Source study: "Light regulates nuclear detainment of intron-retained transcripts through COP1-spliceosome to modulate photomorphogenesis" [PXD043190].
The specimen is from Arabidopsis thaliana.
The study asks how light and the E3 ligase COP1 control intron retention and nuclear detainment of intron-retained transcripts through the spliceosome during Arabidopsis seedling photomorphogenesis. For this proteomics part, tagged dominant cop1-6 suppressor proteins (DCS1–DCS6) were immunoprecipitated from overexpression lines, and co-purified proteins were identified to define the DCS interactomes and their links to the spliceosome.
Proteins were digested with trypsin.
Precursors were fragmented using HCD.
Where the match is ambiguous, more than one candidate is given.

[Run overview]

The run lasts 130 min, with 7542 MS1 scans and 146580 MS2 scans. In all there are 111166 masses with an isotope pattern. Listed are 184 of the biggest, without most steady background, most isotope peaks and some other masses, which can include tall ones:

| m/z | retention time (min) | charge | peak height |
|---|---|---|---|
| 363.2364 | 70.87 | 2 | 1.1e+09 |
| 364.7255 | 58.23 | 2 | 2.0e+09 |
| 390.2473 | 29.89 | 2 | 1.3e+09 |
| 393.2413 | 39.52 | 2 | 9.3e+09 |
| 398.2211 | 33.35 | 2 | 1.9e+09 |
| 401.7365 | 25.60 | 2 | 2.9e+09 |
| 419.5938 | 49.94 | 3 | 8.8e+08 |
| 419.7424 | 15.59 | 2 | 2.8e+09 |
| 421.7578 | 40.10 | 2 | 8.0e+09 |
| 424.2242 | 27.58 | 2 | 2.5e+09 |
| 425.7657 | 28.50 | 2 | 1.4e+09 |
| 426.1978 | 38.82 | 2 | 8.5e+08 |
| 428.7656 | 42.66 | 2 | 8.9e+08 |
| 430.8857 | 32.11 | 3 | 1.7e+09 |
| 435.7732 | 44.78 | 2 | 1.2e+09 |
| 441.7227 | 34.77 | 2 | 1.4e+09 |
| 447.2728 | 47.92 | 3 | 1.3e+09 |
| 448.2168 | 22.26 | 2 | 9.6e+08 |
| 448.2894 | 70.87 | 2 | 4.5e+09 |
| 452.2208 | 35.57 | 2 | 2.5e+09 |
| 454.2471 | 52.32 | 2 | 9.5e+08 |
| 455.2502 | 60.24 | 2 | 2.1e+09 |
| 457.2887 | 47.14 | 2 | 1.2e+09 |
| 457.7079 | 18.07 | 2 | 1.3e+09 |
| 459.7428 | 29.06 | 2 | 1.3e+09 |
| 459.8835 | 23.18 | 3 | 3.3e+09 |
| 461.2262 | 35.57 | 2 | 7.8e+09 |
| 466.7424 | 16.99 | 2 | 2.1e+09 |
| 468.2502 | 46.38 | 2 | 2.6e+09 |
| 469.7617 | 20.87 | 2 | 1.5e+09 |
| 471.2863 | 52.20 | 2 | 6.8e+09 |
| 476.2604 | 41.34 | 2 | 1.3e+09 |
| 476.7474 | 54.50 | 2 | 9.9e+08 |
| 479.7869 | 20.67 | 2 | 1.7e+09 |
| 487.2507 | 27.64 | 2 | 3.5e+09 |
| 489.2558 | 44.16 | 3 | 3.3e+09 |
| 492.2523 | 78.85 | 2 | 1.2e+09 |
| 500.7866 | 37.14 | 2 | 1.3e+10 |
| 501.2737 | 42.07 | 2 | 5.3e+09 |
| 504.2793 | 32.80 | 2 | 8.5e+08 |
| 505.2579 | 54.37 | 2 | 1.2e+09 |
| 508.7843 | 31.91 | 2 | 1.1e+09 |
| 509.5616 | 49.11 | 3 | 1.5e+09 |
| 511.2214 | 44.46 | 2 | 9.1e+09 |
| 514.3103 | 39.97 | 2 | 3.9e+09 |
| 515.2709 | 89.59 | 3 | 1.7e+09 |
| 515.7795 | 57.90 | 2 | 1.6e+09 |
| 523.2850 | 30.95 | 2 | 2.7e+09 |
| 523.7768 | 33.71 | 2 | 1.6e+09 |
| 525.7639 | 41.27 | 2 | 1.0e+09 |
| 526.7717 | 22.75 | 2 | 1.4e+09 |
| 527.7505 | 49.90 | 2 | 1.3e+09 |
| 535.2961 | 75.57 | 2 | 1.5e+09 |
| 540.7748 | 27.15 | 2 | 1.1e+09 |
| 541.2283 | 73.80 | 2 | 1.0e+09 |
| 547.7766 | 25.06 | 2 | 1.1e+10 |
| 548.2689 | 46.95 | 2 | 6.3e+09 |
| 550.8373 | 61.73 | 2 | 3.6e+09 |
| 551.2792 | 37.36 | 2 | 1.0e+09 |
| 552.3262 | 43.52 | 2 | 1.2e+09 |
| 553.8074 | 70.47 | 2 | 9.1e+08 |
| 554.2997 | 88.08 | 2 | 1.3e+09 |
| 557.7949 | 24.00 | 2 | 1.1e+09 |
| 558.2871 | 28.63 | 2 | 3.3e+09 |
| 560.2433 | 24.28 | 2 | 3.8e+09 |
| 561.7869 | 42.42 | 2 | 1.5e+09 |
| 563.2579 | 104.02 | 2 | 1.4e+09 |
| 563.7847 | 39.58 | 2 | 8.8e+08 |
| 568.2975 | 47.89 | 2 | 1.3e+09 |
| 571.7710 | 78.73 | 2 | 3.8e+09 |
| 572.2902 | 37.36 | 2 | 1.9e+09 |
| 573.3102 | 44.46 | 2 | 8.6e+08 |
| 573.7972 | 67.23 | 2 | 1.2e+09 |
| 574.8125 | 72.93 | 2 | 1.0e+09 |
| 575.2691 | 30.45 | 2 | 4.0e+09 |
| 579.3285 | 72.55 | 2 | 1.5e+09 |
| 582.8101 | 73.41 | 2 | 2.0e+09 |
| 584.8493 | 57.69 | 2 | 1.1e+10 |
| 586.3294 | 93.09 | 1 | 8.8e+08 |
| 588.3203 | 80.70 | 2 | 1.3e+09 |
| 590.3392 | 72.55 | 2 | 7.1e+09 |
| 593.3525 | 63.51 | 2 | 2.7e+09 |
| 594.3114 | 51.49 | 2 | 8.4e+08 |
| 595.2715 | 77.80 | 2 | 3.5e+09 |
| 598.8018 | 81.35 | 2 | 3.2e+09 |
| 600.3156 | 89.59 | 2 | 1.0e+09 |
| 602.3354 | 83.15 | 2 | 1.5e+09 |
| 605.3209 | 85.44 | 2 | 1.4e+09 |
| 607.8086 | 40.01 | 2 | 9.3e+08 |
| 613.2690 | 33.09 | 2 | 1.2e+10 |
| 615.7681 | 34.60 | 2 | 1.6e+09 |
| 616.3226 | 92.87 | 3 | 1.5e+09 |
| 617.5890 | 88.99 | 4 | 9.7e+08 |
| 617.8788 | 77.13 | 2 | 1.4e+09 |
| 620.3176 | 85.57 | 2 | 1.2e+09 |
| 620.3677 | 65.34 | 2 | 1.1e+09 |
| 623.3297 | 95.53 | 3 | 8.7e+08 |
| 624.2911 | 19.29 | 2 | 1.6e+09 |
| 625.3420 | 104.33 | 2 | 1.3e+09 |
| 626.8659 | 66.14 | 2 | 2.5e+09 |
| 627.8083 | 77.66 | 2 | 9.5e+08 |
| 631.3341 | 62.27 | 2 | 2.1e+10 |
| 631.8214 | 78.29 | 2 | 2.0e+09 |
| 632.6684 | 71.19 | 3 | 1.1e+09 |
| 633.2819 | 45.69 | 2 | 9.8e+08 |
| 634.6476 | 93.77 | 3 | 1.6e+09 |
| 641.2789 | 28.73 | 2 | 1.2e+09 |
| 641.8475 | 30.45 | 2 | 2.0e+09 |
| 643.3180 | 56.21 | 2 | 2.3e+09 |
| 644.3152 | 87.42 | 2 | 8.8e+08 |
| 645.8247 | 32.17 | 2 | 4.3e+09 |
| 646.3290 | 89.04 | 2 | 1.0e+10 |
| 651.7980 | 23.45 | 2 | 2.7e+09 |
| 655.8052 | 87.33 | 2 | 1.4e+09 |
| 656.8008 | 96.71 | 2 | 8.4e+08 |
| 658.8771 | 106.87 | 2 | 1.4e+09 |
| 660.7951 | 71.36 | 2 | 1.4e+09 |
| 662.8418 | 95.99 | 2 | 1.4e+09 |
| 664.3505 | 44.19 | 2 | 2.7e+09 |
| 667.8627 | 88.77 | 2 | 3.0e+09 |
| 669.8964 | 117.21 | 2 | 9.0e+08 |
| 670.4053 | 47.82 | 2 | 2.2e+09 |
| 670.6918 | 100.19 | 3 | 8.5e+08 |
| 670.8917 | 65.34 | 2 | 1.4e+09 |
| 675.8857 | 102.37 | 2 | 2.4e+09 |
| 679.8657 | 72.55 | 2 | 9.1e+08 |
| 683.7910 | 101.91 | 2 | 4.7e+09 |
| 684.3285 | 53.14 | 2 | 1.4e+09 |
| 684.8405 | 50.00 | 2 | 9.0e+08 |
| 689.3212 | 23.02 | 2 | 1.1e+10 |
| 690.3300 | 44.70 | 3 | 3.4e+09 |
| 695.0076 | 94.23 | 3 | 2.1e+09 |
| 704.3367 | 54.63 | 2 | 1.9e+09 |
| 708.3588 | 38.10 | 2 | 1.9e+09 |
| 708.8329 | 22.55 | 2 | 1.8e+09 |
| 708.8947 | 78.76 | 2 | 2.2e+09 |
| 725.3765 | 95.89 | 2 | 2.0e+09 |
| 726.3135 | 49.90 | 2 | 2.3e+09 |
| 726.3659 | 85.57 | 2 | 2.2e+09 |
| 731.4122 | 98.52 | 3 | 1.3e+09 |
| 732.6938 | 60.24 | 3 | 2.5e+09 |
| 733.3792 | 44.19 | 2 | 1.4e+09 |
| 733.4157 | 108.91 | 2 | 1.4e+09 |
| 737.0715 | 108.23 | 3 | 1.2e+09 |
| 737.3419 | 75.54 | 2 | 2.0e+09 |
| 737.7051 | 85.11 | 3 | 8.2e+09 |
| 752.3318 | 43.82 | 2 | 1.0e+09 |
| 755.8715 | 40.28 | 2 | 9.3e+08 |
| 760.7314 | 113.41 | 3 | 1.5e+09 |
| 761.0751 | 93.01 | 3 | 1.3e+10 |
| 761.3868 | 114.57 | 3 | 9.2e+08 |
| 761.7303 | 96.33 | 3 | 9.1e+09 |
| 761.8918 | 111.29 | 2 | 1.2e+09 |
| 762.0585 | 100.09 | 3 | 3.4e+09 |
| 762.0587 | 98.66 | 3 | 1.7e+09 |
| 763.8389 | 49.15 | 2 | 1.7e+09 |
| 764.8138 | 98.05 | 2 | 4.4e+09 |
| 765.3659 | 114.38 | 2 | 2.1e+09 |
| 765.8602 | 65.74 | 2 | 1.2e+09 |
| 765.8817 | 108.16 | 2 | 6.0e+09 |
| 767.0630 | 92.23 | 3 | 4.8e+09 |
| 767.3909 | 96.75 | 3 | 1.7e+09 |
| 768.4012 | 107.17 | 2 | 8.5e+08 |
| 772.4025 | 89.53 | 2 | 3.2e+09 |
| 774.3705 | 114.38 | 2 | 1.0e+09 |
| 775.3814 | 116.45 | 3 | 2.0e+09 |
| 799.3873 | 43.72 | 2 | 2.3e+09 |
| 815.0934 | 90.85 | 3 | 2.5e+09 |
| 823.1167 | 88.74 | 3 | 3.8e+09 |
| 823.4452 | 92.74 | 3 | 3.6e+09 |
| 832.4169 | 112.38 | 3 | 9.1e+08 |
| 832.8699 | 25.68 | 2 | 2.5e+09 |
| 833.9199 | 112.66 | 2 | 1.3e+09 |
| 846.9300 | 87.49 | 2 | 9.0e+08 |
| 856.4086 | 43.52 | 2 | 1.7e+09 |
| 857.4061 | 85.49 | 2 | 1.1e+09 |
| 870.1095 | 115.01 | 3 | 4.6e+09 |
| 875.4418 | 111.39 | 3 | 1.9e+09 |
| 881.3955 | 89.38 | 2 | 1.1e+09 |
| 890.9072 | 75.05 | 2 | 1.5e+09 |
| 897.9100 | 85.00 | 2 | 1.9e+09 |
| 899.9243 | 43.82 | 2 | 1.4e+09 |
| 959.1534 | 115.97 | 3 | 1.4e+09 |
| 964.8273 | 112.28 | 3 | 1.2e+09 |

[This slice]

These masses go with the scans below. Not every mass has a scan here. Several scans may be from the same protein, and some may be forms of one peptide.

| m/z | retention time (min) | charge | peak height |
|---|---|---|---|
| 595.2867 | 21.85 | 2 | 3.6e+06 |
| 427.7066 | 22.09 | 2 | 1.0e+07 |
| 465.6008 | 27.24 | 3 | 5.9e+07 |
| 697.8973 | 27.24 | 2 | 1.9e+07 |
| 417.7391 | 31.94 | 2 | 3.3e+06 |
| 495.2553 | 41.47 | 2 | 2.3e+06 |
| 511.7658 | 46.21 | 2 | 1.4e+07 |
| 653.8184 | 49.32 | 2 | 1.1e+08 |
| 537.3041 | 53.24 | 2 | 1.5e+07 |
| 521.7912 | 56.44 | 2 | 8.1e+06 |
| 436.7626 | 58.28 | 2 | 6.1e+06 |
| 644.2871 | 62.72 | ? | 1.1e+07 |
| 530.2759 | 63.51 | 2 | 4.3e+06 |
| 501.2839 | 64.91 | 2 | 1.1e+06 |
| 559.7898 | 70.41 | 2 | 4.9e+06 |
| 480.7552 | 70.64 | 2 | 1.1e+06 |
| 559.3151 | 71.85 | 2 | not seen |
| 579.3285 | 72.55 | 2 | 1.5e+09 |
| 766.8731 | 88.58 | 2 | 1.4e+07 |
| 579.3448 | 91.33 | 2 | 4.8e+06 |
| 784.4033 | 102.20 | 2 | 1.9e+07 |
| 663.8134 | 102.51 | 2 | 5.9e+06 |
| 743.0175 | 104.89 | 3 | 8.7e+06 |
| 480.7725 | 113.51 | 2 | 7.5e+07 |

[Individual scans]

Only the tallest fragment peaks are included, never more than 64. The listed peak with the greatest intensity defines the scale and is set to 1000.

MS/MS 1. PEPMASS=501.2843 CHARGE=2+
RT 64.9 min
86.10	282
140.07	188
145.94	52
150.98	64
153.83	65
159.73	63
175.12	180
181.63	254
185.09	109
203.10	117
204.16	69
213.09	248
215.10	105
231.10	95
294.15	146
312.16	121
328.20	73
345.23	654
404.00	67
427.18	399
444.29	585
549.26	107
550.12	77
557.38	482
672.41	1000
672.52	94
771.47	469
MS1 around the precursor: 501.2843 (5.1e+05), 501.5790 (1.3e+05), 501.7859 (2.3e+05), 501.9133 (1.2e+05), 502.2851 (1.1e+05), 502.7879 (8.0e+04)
Peak identities:
175.12	y1
345.23	y3
444.29	y4
557.38	y5
672.41	y6
771.47	y7
231.10	b2
328.20	y3-NH3
213.09	b2-H2O
312.16	b3-H2O
427.18	b4-H2O
203.10	a2
215.10	int. VD
86.10	imm L/I
Candidate: ETVDLVGLR
Probability correct: 99%
From: Elongation factor Tu, chloroplastic (TUFA, P17745)

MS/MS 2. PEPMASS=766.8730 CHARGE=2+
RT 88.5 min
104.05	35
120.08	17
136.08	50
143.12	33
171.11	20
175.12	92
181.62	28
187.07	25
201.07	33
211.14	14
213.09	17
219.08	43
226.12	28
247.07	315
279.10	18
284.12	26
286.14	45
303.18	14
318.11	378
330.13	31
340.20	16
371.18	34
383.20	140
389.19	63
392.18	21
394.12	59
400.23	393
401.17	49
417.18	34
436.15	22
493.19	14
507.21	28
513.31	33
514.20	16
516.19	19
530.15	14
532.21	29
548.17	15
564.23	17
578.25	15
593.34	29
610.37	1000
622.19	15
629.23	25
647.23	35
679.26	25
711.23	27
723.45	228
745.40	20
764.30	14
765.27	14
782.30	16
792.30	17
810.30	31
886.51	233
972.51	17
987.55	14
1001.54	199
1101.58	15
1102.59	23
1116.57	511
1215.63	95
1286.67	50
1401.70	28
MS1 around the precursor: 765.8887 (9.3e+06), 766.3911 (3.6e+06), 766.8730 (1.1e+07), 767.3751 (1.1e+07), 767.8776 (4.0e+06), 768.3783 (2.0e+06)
Peak identities:
175.12	y1
303.18	y2
400.23	y3
513.31	y4
610.37	y5
723.45	y6
886.51	y7
1001.54	y8
1116.57	y9
1215.63	y10
1286.67	y11
1401.70	y12
247.07	b2
318.11	b3
417.18	b4
532.21	b5
647.23	b6
810.30	b7
383.20	y3-NH3
593.34	y5-NH3
514.20	b5-H2O
629.23	b6-H2O
219.08	a2
389.19	a4
782.30	a7
143.12	int. AV-CO
171.11	int. AV
187.07	int. DA
211.14	int. IP
226.12	int. PQ
279.10	int. DY
286.14	int. DAV
330.13	int. VDD
392.18	int. DYI
394.12	int. DDY
401.17	int. DAVD
493.19	int. VDDY
507.21	int. DDYI
104.05	imm M
136.08	imm Y
Candidate: MDAVDDYIPIPQR
Probability correct: 99%
From: Elongation factor Tu, chloroplastic (TUFA, P17745)

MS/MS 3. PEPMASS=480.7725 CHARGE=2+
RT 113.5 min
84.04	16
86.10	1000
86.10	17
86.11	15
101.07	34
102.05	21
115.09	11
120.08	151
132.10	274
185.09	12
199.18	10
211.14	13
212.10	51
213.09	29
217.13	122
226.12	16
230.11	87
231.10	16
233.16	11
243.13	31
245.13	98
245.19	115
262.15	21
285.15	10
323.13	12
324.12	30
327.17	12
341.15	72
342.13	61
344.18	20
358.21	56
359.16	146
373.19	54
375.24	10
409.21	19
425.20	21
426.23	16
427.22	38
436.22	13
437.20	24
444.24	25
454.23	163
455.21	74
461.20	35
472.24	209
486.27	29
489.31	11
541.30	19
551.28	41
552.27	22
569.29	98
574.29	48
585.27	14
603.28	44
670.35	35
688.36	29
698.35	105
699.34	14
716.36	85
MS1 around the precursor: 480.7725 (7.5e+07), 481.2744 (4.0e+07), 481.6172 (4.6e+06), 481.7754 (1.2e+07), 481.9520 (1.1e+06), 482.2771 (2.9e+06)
Peak identities:
132.10	y1
245.19	y2
489.31	y4
230.11	b2
359.16	b3
472.24	b4
569.29	b5
716.36	b6
212.10	b2-H2O
213.09	b2-NH3
341.15	b3-H2O
342.13	b3-NH3
454.23	b4-H2O
455.21	b4-NH3
551.28	b5-H2O
552.27	b5-NH3
698.35	b6-H2O
699.34	b6-NH3
101.07	a1
444.24	a4
541.30	a5
688.36	a6
211.14	int. LP
217.13	int. PF-CO
231.10	int. TE
243.13	int. EL
245.13	int. PF
344.18	int. TEL
358.21	int. LPF
84.04	imm E-H2O
86.10	imm L/I
102.05	imm E
120.08	imm F
Candidate: QTELPFLL
Probability correct: 99%
From: Elongation factor Tu, chloroplastic (TUFA, P17745)

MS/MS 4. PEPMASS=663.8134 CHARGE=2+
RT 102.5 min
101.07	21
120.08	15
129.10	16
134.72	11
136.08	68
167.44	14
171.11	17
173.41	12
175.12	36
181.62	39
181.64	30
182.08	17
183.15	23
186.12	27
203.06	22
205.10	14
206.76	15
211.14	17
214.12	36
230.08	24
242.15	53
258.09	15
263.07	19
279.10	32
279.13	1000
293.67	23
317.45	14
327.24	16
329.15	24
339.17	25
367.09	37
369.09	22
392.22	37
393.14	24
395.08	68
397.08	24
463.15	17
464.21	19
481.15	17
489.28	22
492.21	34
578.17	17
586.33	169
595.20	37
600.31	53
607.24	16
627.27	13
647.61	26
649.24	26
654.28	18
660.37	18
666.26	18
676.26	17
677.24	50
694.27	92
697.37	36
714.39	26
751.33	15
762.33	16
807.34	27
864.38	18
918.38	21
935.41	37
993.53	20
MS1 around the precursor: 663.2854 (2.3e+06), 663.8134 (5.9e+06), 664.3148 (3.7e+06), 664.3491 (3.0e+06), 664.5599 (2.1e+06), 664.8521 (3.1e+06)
Peak identities:
182.08	y1
279.13	y2
392.22	y3
203.06	b2
481.15	b4
595.20	b5
694.27	b6
807.34	b7
864.38	b8
935.41	b9
463.15	b4-H2O
578.17	b5-NH3
676.26	b6-H2O
677.24	b6-NH3
918.38	b9-NH3
171.11	int. IG
183.15	int. LP-CO
186.12	int. NV-CO
211.14	int. LP
214.12	int. NV
230.08	int. DN
242.15	int. IGA
329.15	int. DNV
393.14	int. YDN
492.21	int. YDNV
136.08	imm Y
Candidate: SDYDNVIGALPY
Probability correct: 99%
From: Large ribosomal subunit protein bL35c (RPL35, Q8VZ55)

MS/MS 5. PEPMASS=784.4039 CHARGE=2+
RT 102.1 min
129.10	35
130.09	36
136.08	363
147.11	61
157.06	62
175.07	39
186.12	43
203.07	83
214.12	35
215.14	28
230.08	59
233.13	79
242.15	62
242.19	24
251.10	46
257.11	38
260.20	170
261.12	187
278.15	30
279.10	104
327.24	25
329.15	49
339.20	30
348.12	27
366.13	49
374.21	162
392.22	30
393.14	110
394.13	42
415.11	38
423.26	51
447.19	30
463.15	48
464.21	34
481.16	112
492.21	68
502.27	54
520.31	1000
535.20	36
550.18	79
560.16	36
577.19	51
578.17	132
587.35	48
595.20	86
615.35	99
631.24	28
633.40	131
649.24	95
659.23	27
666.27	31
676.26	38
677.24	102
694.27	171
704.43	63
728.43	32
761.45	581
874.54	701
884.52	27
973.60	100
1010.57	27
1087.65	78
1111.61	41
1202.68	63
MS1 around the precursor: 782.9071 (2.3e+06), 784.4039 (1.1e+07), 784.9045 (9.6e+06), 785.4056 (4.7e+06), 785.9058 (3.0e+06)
Relative to scan 4, this peptide measures about 241.18 Da heavier. The peaks in common include scan 4's b2, b4, b5 and b6. Shifted by that mass: that scan's y1 to 423.26 (y3 here), y2 to 520.31 (y4 here), y3 to 633.40 (y5 here).
Peak identities:
147.11	y1
260.20	y2
423.26	y3
520.31	y4
633.40	y5
704.43	y6
761.45	y7
874.54	y8
973.60	y9
1087.65	y10
1202.68	y11
203.07	b2
366.13	b3
481.16	b4
595.20	b5
694.27	b6
129.10	y1-H2O
130.09	y1-NH3
242.19	y2-H2O
348.12	b3-H2O
463.15	b4-H2O
577.19	b5-H2O
578.17	b5-NH3
676.26	b6-H2O
677.24	b6-NH3
175.07	a2
666.27	a6
186.12	int. NV-CO
214.12	int. NV
230.08	int. DN
233.13	int. PY-CO
242.15	int. IGA
251.10	int. DY-CO
261.12	int. PY
279.10	int. DY
329.15	int. DNV
339.20	int. GALP
374.21	int. LPY
393.14	int. YDN
394.13	int. DYD
492.21	int. YDNV
136.08	imm Y
Candidate: SDYDNVIGALPYLK
Probability correct: 99%
From: Large ribosomal subunit protein bL35c (RPL35, Q8VZ55)

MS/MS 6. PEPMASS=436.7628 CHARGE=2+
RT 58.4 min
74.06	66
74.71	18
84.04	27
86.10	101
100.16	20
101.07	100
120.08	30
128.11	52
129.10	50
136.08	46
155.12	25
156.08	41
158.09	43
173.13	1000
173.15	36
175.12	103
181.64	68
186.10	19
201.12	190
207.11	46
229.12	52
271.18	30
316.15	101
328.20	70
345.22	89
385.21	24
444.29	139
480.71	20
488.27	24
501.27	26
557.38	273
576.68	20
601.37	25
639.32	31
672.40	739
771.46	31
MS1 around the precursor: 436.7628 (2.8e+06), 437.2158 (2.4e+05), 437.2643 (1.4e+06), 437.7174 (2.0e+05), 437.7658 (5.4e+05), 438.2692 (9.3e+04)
Relative to scan 1, this peptide measures about 129.04 Da lighter. Shared peaks include scan 1's y1, y3, y4, y5, y6 and y7.
Peak identities:
175.12	y1
345.22	y3
444.29	y4
557.38	y5
672.40	y6
771.46	y7
201.12	b2
316.15	b3
158.09	y1-NH3
271.18	y2-NH3
328.20	y3-NH3
74.06	a1
173.13	a2
229.12	int. DL
385.21	int. DLVG
86.10	imm L/I
Candidate: TVDLVGLR
Probability correct: 99%
From: Elongation factor Tu, chloroplastic (TUFA, P17745)

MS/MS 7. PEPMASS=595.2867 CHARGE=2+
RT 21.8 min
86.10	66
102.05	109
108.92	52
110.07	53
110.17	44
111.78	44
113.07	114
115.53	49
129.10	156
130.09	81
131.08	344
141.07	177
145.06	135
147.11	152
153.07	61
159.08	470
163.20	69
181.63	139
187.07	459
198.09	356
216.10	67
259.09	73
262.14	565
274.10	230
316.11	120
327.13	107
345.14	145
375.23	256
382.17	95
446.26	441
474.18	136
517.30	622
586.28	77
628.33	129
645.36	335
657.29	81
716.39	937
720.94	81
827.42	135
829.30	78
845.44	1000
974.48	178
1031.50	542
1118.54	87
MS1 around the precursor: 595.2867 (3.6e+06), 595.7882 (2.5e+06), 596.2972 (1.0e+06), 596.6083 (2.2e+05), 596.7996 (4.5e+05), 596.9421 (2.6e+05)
Peak identities:
147.11	y1
262.14	y2
375.23	y3
446.26	y4
517.30	y5
645.36	y6
716.39	y7
845.44	y8
974.48	y9
1031.50	y10
1118.54	y11
159.08	b2
216.10	b3
345.14	b4
474.18	b5
129.10	y1-H2O
130.09	y1-NH3
628.33	y6-NH3
827.42	y8-H2O
141.07	b2-H2O
198.09	b3-H2O
327.13	b4-H2O
131.08	a2
586.28	prec-H2O++
145.06	int. SG
187.07	int. GE
259.09	int. EE
274.10	int. SGE
316.11	int. GEE
86.10	imm L/I
102.05	imm E
Candidate: ASGEEAQAAIDK
Probability correct: 99%
From: RRM domain-containing protein (AXX17_At2g31980, A0A178W0G5)

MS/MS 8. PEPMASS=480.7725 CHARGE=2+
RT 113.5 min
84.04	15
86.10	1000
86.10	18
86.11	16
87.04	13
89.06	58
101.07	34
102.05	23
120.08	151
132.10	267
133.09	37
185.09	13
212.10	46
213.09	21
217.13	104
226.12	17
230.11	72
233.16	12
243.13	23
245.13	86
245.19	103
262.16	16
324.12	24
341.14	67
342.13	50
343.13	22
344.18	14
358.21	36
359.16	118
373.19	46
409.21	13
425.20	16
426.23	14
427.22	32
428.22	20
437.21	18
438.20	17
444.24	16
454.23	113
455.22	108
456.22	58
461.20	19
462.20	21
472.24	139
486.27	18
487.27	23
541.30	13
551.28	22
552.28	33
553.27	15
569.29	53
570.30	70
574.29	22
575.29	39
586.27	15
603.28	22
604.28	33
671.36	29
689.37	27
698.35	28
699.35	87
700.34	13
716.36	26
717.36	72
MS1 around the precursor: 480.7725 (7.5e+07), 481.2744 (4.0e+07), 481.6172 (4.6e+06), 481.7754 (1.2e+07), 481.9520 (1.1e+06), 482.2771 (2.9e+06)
The same precursor as scan 3 and at about the same time. The peaks in common include scan 3's b2, b3, b4, b5, b6, y1 and y2.
Peak identities:
132.10	y1
245.19	y2
230.11	b2
359.16	b3
472.24	b4
569.29	b5
716.36	b6
212.10	b2-H2O
213.09	b2-NH3
341.14	b3-H2O
342.13	b3-NH3
454.23	b4-H2O
551.28	b5-H2O
698.35	b6-H2O
101.07	a1
444.24	a4
541.30	a5
217.13	int. PF-CO
243.13	int. EL
245.13	int. PF
344.18	int. TEL
358.21	int. LPF
84.04	imm E-H2O
86.10	imm L/I
102.05	imm E
120.08	imm F
Candidate: QTELPFLL
Probability correct: 99%
From: Elongation factor Tu, chloroplastic (TUFA, P17745)

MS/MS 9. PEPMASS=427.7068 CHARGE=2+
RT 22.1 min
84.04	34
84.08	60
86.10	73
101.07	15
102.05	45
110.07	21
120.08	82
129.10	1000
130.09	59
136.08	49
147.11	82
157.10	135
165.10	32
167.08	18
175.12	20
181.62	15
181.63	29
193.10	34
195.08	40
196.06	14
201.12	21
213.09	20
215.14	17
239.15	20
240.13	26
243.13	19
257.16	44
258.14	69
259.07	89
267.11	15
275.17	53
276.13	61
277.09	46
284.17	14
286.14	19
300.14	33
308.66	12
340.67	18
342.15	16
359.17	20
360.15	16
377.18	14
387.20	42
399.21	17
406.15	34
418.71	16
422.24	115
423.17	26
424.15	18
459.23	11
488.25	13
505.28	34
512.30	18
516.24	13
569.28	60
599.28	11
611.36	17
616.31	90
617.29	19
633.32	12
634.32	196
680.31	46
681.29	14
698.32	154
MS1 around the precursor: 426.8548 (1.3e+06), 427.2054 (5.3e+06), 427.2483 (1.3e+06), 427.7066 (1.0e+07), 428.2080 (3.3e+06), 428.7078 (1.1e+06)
Peak identities:
147.11	y1
275.17	y2
422.24	y3
569.28	y4
698.32	y5
157.10	b2
286.14	b3
130.09	y1-NH3
257.16	y2-H2O
505.28	y4-CH4SO
634.32	y5-CH4SO
680.31	y5-H2O
681.29	y5-NH3
516.24	b5-CH4SO
129.10	a2
258.14	a3
259.07	int. EM(+15.99)-H2O
276.13	int. FQ
277.09	int. EM(+15.99)
406.15	int. EM(+15.99)F-H2O
423.17	int. M(+15.99)FQ
424.15	int. EM(+15.99)F
84.04	imm E-H2O
84.08	imm K-NH3
101.07	imm Q
102.05	imm E
120.08	imm F
Candidate: GVEM(+15.99)FQK
Probability correct: 99%
From: Elongation factor Tu, chloroplastic (TUFA, P17745)

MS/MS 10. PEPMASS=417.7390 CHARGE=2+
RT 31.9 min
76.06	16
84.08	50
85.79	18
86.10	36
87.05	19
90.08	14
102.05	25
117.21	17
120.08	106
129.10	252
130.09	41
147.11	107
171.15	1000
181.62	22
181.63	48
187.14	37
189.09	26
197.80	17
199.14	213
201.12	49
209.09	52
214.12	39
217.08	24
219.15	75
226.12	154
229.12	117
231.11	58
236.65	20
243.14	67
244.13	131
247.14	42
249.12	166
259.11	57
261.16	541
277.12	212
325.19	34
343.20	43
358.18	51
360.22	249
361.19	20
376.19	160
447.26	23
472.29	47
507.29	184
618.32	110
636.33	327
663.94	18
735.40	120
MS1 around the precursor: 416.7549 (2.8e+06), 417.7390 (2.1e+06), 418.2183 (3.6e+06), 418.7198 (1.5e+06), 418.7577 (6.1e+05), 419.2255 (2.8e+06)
Peak identities:
147.11	y1
261.16	y2
360.22	y3
735.40	y6
247.14	b2
376.19	b3
129.10	y1-H2O
130.09	y1-NH3
243.14	y2-H2O
244.13	y2-NH3
343.20	y3-NH3
358.18	b3-H2O
219.15	a2
84.08	imm K-NH3
87.05	imm N
102.05	imm E
120.08	imm F
Candidate: VFEVVNK
Probability correct: 90%
From: Putative rac GTPase activating protein (Q9ZQH5)

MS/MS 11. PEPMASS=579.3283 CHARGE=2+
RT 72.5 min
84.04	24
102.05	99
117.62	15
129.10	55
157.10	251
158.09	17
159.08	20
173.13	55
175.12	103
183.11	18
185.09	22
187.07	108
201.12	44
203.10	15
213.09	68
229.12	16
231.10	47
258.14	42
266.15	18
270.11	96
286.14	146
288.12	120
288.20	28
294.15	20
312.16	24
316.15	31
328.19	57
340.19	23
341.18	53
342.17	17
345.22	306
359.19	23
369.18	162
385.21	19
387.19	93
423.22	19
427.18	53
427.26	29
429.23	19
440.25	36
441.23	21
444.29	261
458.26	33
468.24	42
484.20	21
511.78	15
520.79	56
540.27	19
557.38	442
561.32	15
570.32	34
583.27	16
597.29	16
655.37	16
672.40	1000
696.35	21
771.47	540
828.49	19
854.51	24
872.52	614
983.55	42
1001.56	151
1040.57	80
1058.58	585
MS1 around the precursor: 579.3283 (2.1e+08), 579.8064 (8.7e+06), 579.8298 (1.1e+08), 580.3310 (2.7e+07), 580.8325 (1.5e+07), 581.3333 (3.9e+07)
Against scan 1, this peptide measures about 156.09 Da heavier. Shared peaks include scan 1's y1, y3, y4, y5, y6 and y7. Moved by the same mass: scan 1's b2 to 387.19 (b4 here).
Peak identities:
175.12	y1
288.20	y2
345.22	y3
444.29	y4
557.38	y5
672.40	y6
771.47	y7
872.52	y8
1001.56	y9
1058.58	y10
157.10	b2
286.14	b3
387.19	b4
983.55	b10
158.09	y1-NH3
328.19	y3-NH3
427.26	y4-NH3
655.37	y6-NH3
854.51	y8-H2O
1040.57	y10-H2O
520.79	y10-H2O++
369.18	b4-H2O
468.24	b5-H2O
583.27	b6-H2O
696.35	b7-H2O
129.10	a2
258.14	a3
359.19	a4
570.32	prec-H2O++
159.08	int. GE-CO
173.13	int. TV-CO
183.11	int. TV-H2O
187.07	int. GE
201.12	int. TV
203.10	int. ET-CO
213.09	int. ET-H2O
229.12	int. DL
231.10	int. ET
270.11	int. GET-H2O
288.12	int. GET
316.15	int. TVD
385.21	int. DLVG
429.23	int. TVDL
84.04	imm E-H2O
102.05	imm E
Candidate: VGETVDLVGLR
Probability correct: 99%
From: Elongation factor Tu, chloroplastic (TUFA, P17745)

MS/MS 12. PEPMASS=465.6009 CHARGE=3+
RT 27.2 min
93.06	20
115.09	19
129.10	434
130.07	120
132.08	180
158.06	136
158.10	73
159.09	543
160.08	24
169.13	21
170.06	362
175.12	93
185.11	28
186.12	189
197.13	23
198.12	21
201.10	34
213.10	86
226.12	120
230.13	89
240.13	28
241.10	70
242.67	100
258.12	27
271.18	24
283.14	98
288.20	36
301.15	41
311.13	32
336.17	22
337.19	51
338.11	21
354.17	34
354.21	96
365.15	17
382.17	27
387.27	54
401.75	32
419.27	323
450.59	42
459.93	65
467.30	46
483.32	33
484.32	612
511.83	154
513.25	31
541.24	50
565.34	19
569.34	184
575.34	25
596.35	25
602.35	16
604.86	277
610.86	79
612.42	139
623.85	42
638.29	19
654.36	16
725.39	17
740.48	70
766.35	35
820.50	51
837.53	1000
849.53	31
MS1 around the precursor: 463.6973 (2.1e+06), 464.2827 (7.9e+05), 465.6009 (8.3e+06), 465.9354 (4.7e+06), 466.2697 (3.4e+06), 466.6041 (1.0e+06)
Peak identities:
175.12	y1
288.20	y2
387.27	y3
484.32	y4
242.67	y4++
612.42	y5
740.48	y6
837.53	y7
419.27	y7++
483.32	y8++
511.83	y9++
569.34	y10++
604.86	y11++
258.12	b2
271.18	y2-NH3
467.30	y4-NH3
820.50	y7-NH3
596.35	y11-NH3++
541.24	b5-NH3
638.29	b6-NH3
766.35	b7-NH3
230.13	a2
459.93	prec-NH3+++
169.13	int. PV-CO
186.12	int. GK
197.13	int. PV
198.12	int. PQ-CO
226.12	int. PQ
301.15	int. DGK
354.21	int. KPQ
159.09	imm W
Candidate: WADGKPQKPVLR
Probability correct: 99%
From: ATP synthase subunit epsilon, mitochondrial (At1g51650, Q96253)

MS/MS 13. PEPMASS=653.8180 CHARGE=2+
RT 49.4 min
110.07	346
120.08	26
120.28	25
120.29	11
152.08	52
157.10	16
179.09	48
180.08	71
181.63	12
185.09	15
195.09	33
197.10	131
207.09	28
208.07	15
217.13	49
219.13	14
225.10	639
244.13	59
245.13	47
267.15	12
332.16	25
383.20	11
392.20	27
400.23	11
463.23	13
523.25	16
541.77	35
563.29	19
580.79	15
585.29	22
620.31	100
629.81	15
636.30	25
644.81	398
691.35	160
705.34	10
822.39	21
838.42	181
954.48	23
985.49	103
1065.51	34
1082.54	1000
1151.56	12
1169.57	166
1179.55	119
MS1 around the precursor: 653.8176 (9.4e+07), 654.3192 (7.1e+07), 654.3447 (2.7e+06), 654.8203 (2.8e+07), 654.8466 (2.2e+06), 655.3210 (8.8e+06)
Peak identities:
244.13	y2
400.23	y3
563.29	y4
620.31	y5
691.35	y6
838.42	y7
985.49	y8
1082.54	y9
541.77	y9++
1169.57	y10
585.29	y10++
225.10	b2
580.79	b10++
383.20	y3-NH3
1065.51	y9-NH3
1151.56	y10-H2O
207.09	b2-H2O
523.25	b9-H2O++
197.10	a2
644.81	prec-H2O++
157.10	int. SP-CO
185.09	int. SP
217.13	int. PF-CO
245.13	int. PF
332.16	int. SPF
392.20	int. PFF
463.23	int. PFFA
110.07	imm H
120.08	imm F
Candidate: HSPFFAGYRPQ
Probability correct: 99%
From: Elongation factor Tu, chloroplastic (TUFA, P17745)

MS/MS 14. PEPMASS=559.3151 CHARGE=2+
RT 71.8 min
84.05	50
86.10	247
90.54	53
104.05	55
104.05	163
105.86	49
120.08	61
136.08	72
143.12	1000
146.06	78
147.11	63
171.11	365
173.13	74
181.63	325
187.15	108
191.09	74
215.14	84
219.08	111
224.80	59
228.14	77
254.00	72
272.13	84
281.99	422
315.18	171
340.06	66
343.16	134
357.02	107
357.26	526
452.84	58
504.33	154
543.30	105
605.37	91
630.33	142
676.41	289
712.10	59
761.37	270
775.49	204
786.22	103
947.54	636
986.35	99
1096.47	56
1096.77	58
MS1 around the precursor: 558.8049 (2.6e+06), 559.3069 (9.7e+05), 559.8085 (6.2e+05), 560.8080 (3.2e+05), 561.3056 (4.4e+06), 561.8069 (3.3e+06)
Peak identities:
147.11	y1
357.26	y3
504.33	y4
605.37	y5
676.41	y6
775.49	y7
947.54	y9
171.11	b2
228.14	b3
343.16	b4
143.12	a2
272.13	int. VGD
86.10	imm L/I
120.08	imm F
Candidate: AVGDVATFPLK
Probability correct: 99%
From: Monodehydroascorbate reductase 1, peroxisomal (MDAR1, Q9LFA3)

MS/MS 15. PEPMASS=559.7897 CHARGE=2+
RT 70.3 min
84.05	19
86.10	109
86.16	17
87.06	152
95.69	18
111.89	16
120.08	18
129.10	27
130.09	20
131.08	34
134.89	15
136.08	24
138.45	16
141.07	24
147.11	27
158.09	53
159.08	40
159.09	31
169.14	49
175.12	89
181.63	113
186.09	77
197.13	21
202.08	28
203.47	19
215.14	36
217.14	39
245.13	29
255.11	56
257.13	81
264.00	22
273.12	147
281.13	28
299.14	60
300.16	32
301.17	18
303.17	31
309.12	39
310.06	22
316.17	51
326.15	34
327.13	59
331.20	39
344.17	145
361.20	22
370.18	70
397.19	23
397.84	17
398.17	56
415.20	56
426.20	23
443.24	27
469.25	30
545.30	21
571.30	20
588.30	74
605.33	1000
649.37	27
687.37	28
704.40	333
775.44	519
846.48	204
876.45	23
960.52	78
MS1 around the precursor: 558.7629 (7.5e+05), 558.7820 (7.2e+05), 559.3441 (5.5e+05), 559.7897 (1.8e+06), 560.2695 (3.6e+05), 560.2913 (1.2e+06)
Peak identities:
175.12	y1
361.20	y2
605.33	y4
704.40	y5
775.44	y6
846.48	y7
960.52	y8
159.08	b2
273.12	b3
344.17	b4
415.20	b5
158.09	y1-NH3
588.30	y4-NH3
687.37	y5-NH3
141.07	b2-H2O
255.11	b3-H2O
326.15	b4-H2O
327.13	b4-NH3
397.19	b5-H2O
398.17	b5-NH3
131.08	a2
245.13	a3
316.17	a4
169.14	int. VP-CO
186.09	int. NA
197.13	int. VP
202.08	int. SN
257.13	int. NAA
87.06	imm N
120.08	imm F
159.09	imm W
Candidate: ASNAAVPFWR
Probability correct: 99%
From: ATP synthase subunit epsilon, mitochondrial (At1g51650, Q96253)

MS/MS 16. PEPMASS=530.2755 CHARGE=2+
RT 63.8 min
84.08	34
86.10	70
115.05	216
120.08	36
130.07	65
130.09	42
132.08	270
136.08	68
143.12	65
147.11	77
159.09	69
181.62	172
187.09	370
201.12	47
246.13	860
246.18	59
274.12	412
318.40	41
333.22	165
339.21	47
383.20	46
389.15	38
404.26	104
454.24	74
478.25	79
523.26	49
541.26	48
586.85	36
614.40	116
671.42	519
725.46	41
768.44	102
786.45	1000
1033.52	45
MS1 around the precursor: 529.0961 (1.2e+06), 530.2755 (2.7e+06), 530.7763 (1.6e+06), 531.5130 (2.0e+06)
Peak identities:
147.11	y1
246.18	y2
333.22	y3
404.26	y4
614.40	y6
671.42	y7
786.45	y8
274.12	b2
389.15	b3
130.09	y1-NH3
768.44	y8-H2O
478.25	y9-NH3++
246.13	a2
339.21	int. GPLA
383.20	int. DGPL
84.08	imm K-NH3
86.10	imm L/I
159.09	imm W
Candidate: SWDGPLASVK
Probability correct: 99%
From: Similarity to ribosomal protein 30S subunit (Q9FLV3)

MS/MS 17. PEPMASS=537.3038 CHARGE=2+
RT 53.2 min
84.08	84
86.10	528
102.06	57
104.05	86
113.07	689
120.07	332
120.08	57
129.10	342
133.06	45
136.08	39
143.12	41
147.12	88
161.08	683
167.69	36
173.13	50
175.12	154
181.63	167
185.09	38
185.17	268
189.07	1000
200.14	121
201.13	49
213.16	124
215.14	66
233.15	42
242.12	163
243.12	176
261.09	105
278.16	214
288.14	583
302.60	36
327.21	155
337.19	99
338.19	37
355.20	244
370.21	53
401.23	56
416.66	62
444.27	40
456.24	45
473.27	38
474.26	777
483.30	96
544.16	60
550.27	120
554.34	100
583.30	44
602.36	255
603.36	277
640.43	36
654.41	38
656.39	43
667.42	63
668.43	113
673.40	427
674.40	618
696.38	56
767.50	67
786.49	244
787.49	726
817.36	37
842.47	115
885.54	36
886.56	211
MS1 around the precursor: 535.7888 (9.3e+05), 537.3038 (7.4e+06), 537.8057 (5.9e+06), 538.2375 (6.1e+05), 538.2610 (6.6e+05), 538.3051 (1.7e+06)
Peak identities:
120.07	y1
233.15	y2
474.26	y5
602.36	y6
673.40	y7
786.49	y8
885.54	y9
189.07	b2
288.14	b3
401.23	b4
102.06	y1-H2O
215.14	y2-H2O
456.24	y5-H2O
161.08	a2
173.13	int. SI-CO
185.17	int. VL-CO
200.14	int. AK
201.13	int. SI
213.16	int. VL
242.12	int. PGS
355.20	int. PGSI
370.21	int. KPGS
84.08	imm K-NH3
86.10	imm L/I
104.05	imm M
Candidate: GMVLAKPGSIT
Probability correct: 99%
From: Elongation factor Tu, chloroplastic (TUFA, P17745)

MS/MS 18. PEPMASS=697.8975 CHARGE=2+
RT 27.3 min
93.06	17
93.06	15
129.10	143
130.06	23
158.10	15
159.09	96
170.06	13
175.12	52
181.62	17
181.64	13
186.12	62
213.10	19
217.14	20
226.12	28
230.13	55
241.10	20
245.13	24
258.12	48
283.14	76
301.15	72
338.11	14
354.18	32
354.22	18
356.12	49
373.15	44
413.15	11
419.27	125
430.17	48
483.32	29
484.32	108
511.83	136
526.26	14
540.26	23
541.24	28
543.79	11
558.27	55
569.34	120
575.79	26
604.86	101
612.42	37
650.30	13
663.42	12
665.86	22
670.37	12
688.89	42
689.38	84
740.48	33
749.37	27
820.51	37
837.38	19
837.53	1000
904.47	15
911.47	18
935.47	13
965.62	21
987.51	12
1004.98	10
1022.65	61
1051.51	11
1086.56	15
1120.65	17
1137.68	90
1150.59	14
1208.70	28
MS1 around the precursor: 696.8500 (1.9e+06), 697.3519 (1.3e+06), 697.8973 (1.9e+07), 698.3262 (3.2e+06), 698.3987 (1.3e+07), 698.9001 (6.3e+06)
Same neutral mass as scan 12, in a different charge state and at about the same time. The peaks in common include scan 12's y5, y6, y7, y7++, y8++, y9++, y10++ and y11++.
Peak identities:
175.12	y1
484.32	y4
612.42	y5
740.48	y6
837.53	y7
419.27	y7++
965.62	y8
483.32	y8++
1022.65	y9
511.83	y9++
1137.68	y10
569.34	y10++
604.86	y11++
258.12	b2
373.15	b3
430.17	b4
558.27	b5
911.47	b8
820.51	y7-NH3
1120.65	y10-NH3
540.26	b5-H2O
541.24	b5-NH3
230.13	a2
688.89	prec-H2O++
689.38	prec-NH3++
186.12	int. GK
226.12	int. PQ
301.15	int. DGK
663.42	int. PQKPVL
159.09	imm W
Candidate: WADGKPQKPVLR
Probability correct: 99%
From: ATP synthase subunit epsilon, mitochondrial (At1g51650, Q96253)

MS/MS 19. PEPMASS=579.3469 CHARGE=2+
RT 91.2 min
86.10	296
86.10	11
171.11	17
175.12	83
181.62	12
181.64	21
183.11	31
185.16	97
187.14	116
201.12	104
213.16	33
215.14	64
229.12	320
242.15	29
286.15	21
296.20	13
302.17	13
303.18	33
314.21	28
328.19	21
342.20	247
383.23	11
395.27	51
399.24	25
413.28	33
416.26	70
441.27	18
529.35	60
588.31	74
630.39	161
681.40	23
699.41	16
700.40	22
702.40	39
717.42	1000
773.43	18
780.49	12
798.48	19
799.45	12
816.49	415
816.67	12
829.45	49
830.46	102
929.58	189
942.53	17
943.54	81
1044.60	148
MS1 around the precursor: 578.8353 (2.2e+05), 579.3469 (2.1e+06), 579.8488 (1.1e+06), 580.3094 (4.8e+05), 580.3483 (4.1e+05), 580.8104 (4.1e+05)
Peak identities:
175.12	y1
303.18	y2
416.26	y3
529.35	y4
630.39	y5
717.42	y6
816.49	y7
929.58	y8
1044.60	y9
229.12	b2
342.20	b3
441.27	b4
286.15	y2-NH3
399.24	y3-NH3
699.41	y6-H2O
700.40	y6-NH3
798.48	y7-H2O
201.12	a2
314.21	a3
413.28	a4
185.16	int. LV-CO
187.14	int. TI-CO
213.16	int. LV
215.14	int. TI
242.15	int. IQ
302.17	int. STI
328.19	int. DLV
86.10	imm L/I
Candidate: IDLVSTIIQR
Probability correct: 99%
From: Similarity to ribosomal protein 30S subunit (Q9FLV3)

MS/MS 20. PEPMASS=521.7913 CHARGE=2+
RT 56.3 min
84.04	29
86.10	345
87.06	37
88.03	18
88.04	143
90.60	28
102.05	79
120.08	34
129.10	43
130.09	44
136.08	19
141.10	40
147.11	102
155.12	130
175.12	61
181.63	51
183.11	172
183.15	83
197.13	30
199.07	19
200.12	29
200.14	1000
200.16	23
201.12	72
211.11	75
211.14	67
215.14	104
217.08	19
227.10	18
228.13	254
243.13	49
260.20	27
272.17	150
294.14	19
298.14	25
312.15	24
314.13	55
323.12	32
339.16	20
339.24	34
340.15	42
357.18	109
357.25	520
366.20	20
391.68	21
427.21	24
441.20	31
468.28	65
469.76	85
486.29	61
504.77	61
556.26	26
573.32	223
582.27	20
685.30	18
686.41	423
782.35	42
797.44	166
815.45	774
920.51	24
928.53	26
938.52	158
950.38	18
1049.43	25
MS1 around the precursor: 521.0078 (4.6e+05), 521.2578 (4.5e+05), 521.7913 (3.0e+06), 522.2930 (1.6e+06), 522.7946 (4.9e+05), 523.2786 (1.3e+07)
Peak identities:
147.11	y1
260.20	y2
357.25	y3
486.29	y4
573.32	y5
686.41	y6
815.45	y7
928.53	y8
228.13	b2
357.18	b3
129.10	y1-H2O
130.09	y1-NH3
339.24	y3-H2O
468.28	y4-H2O
797.44	y7-H2O
211.11	b2-NH3
339.16	b3-H2O
340.15	b3-NH3
87.06	a1
200.14	a2
183.11	int. LS-H2O
183.15	int. PI-CO
199.07	int. SE-H2O
201.12	int. LS
211.14	int. PI
215.14	int. LE-CO
217.08	int. SE
227.10	int. EP
243.13	int. LE
314.13	int. SEP
84.04	imm E-H2O
86.10	imm L/I
102.05	imm E
Candidate: NLELSEPIK
Probability correct: 99%
From: Similarity to ribosomal protein 30S subunit (Q9FLV3)

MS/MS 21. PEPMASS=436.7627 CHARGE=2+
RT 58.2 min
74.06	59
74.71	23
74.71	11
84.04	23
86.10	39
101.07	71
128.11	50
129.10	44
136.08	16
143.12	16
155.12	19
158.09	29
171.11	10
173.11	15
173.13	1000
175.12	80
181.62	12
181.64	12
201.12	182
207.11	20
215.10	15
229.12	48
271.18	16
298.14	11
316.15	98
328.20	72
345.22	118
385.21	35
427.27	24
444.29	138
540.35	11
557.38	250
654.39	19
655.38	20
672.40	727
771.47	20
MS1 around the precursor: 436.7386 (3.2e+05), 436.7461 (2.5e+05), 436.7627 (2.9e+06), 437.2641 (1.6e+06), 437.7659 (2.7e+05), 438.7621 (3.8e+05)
Same precursor as scan 6 and at about the same time. Recurring here: that scan's b2, b3, y1, y3, y4, y5, y6 and y7.
Peak identities:
175.12	y1
345.22	y3
444.29	y4
557.38	y5
672.40	y6
771.47	y7
201.12	b2
316.15	b3
158.09	y1-NH3
271.18	y2-NH3
328.20	y3-NH3
427.27	y4-NH3
540.35	y5-NH3
654.39	y6-H2O
655.38	y6-NH3
298.14	b3-H2O
74.06	a1
173.13	a2
143.12	int. GL-CO
171.11	int. GL
215.10	int. VD
229.12	int. DL
385.21	int. DLVG
86.10	imm L/I
Candidate: TVDLVGLR
Probability correct: 99%
From: Elongation factor Tu, chloroplastic (TUFA, P17745)

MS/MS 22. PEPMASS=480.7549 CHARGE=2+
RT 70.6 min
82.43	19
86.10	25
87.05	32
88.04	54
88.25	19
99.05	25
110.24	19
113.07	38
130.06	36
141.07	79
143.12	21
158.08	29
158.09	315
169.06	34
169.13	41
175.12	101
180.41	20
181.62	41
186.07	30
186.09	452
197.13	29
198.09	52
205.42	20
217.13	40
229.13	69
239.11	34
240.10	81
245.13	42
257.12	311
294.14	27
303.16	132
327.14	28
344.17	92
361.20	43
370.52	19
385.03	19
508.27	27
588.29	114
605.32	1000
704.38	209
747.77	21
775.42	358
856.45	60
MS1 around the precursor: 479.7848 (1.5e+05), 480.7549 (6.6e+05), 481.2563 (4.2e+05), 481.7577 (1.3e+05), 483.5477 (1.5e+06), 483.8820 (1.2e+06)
Relative to scan 15, the neutral mass is about 158.07 Da lighter. Shared peaks include that scan's y1, y2, y4, y5 and y6. Moved by the same mass: that scan's b5 to 257.12 (b3 here).
Peak identities:
175.12	y1
361.20	y2
508.27	y3
605.32	y4
303.16	y4++
704.38	y5
775.42	y6
186.09	b2
257.12	b3
344.17	y2-NH3
588.29	y4-NH3
169.06	b2-NH3
239.11	b3-H2O
240.10	b3-NH3
87.05	a1
158.09	a2
229.13	a3
169.13	int. VP-CO
197.13	int. VP
217.13	int. PF-CO
245.13	int. PF
Candidate: NAAVPFWR
Probability correct: 99%
From: ATP synthase subunit epsilon, mitochondrial (At1g51650, Q96253)

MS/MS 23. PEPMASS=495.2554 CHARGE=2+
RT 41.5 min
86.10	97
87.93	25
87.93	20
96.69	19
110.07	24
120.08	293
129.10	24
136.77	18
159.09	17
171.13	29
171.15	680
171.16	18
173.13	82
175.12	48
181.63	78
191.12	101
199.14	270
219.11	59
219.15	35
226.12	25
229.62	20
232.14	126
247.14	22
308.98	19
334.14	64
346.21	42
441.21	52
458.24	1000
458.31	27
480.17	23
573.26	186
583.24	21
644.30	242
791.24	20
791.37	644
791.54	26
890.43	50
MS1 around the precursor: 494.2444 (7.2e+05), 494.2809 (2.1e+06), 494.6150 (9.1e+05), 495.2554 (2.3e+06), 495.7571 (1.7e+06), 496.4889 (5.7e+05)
Peak identities:
175.12	y1
232.14	y2
458.24	y4
229.62	y4++
573.26	y5
644.30	y6
791.37	y7
890.43	y8
199.14	b2
346.21	b3
441.21	y4-NH3
171.15	a2
191.12	int. FA-CO
219.11	int. FA
219.15	int. VF-CO
247.14	int. VF
334.14	int. FAD
120.08	imm F
Candidate: VVFADPEGR
Probability correct: 99%
From: RRM domain-containing protein (AXX17_At2g31980, A0A178W0G5)

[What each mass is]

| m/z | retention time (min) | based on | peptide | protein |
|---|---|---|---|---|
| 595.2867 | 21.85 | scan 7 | ASGEEAQAAIDK | RRM domain-containing protein (A0A178W0G5) |
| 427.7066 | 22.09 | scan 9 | GVEM(+15.99)FQK | TUFA |
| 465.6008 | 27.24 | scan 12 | WADGKPQKPVLR | At1g51650 |
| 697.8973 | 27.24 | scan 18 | WADGKPQKPVLR | At1g51650 |
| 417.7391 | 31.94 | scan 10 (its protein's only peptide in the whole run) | VFEVVNK | Putative rac GTPase activating protein (Q9ZQH5) (rests on one peptide) |
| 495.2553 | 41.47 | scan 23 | VVFADPEGR | RRM domain-containing protein (A0A178W0G5) |
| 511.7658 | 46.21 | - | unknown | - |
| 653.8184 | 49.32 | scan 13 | HSPFFAGYRPQ | TUFA |
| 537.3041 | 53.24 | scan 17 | GMVLAKPGSIT | TUFA |
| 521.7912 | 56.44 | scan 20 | NLELSEPIK | Similarity to ribosomal protein 30S subunit (Q9FLV3) |
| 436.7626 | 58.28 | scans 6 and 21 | TVDLVGLR | TUFA |
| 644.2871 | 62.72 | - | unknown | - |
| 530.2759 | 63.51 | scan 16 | SWDGPLASVK | Similarity to ribosomal protein 30S subunit (Q9FLV3) |
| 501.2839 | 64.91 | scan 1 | ETVDLVGLR | TUFA |
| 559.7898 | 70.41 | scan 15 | ASNAAVPFWR | At1g51650 |
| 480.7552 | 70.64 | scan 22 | NAAVPFWR | At1g51650 |
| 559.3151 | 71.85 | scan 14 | AVGDVATFPLK | MDAR1 |
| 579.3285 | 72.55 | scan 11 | VGETVDLVGLR | TUFA |
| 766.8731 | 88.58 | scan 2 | MDAVDDYIPIPQR | TUFA |
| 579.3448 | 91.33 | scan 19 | IDLVSTIIQR | Similarity to ribosomal protein 30S subunit (Q9FLV3) |
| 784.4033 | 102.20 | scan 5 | SDYDNVIGALPYLK | RPL35 |
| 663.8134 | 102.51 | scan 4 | SDYDNVIGALPY | RPL35 |
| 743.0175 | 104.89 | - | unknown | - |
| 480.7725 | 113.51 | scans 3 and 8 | QTELPFLL | TUFA |

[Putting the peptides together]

- Scans 1, 2, 3, 6, 8, 9, 11, 13, 17 and 21: 8 peptides of Elongation factor Tu, chloroplastic (TUFA, P17745). These scans cover residues 270-290, 316-326, 335-341, 367-377 and 397-407 of its 476 residues.
- Scans 4 and 5: 2 peptides of Large ribosomal subunit protein bL35c (RPL35, Q8VZ55). These scans cover residues 126-139 of its 145 residues.
- Scans 7 and 23: 2 peptides of RRM domain-containing protein (AXX17_At2g31980, A0A178W0G5). These scans cover residues 143-154 and 226-234 of its 308 residues.
- Scans 12, 15, 18 and 22: 3 peptides of ATP synthase subunit epsilon, mitochondrial (At1g51650, Q96253). These scans cover residues 2-11 and 53-64 of its 70 residues.
- Scans 16, 19 and 20: 3 peptides of Similarity to ribosomal protein 30S subunit (Q9FLV3). These scans cover residues 131-140, 147-155 and 221-230 of its 365 residues.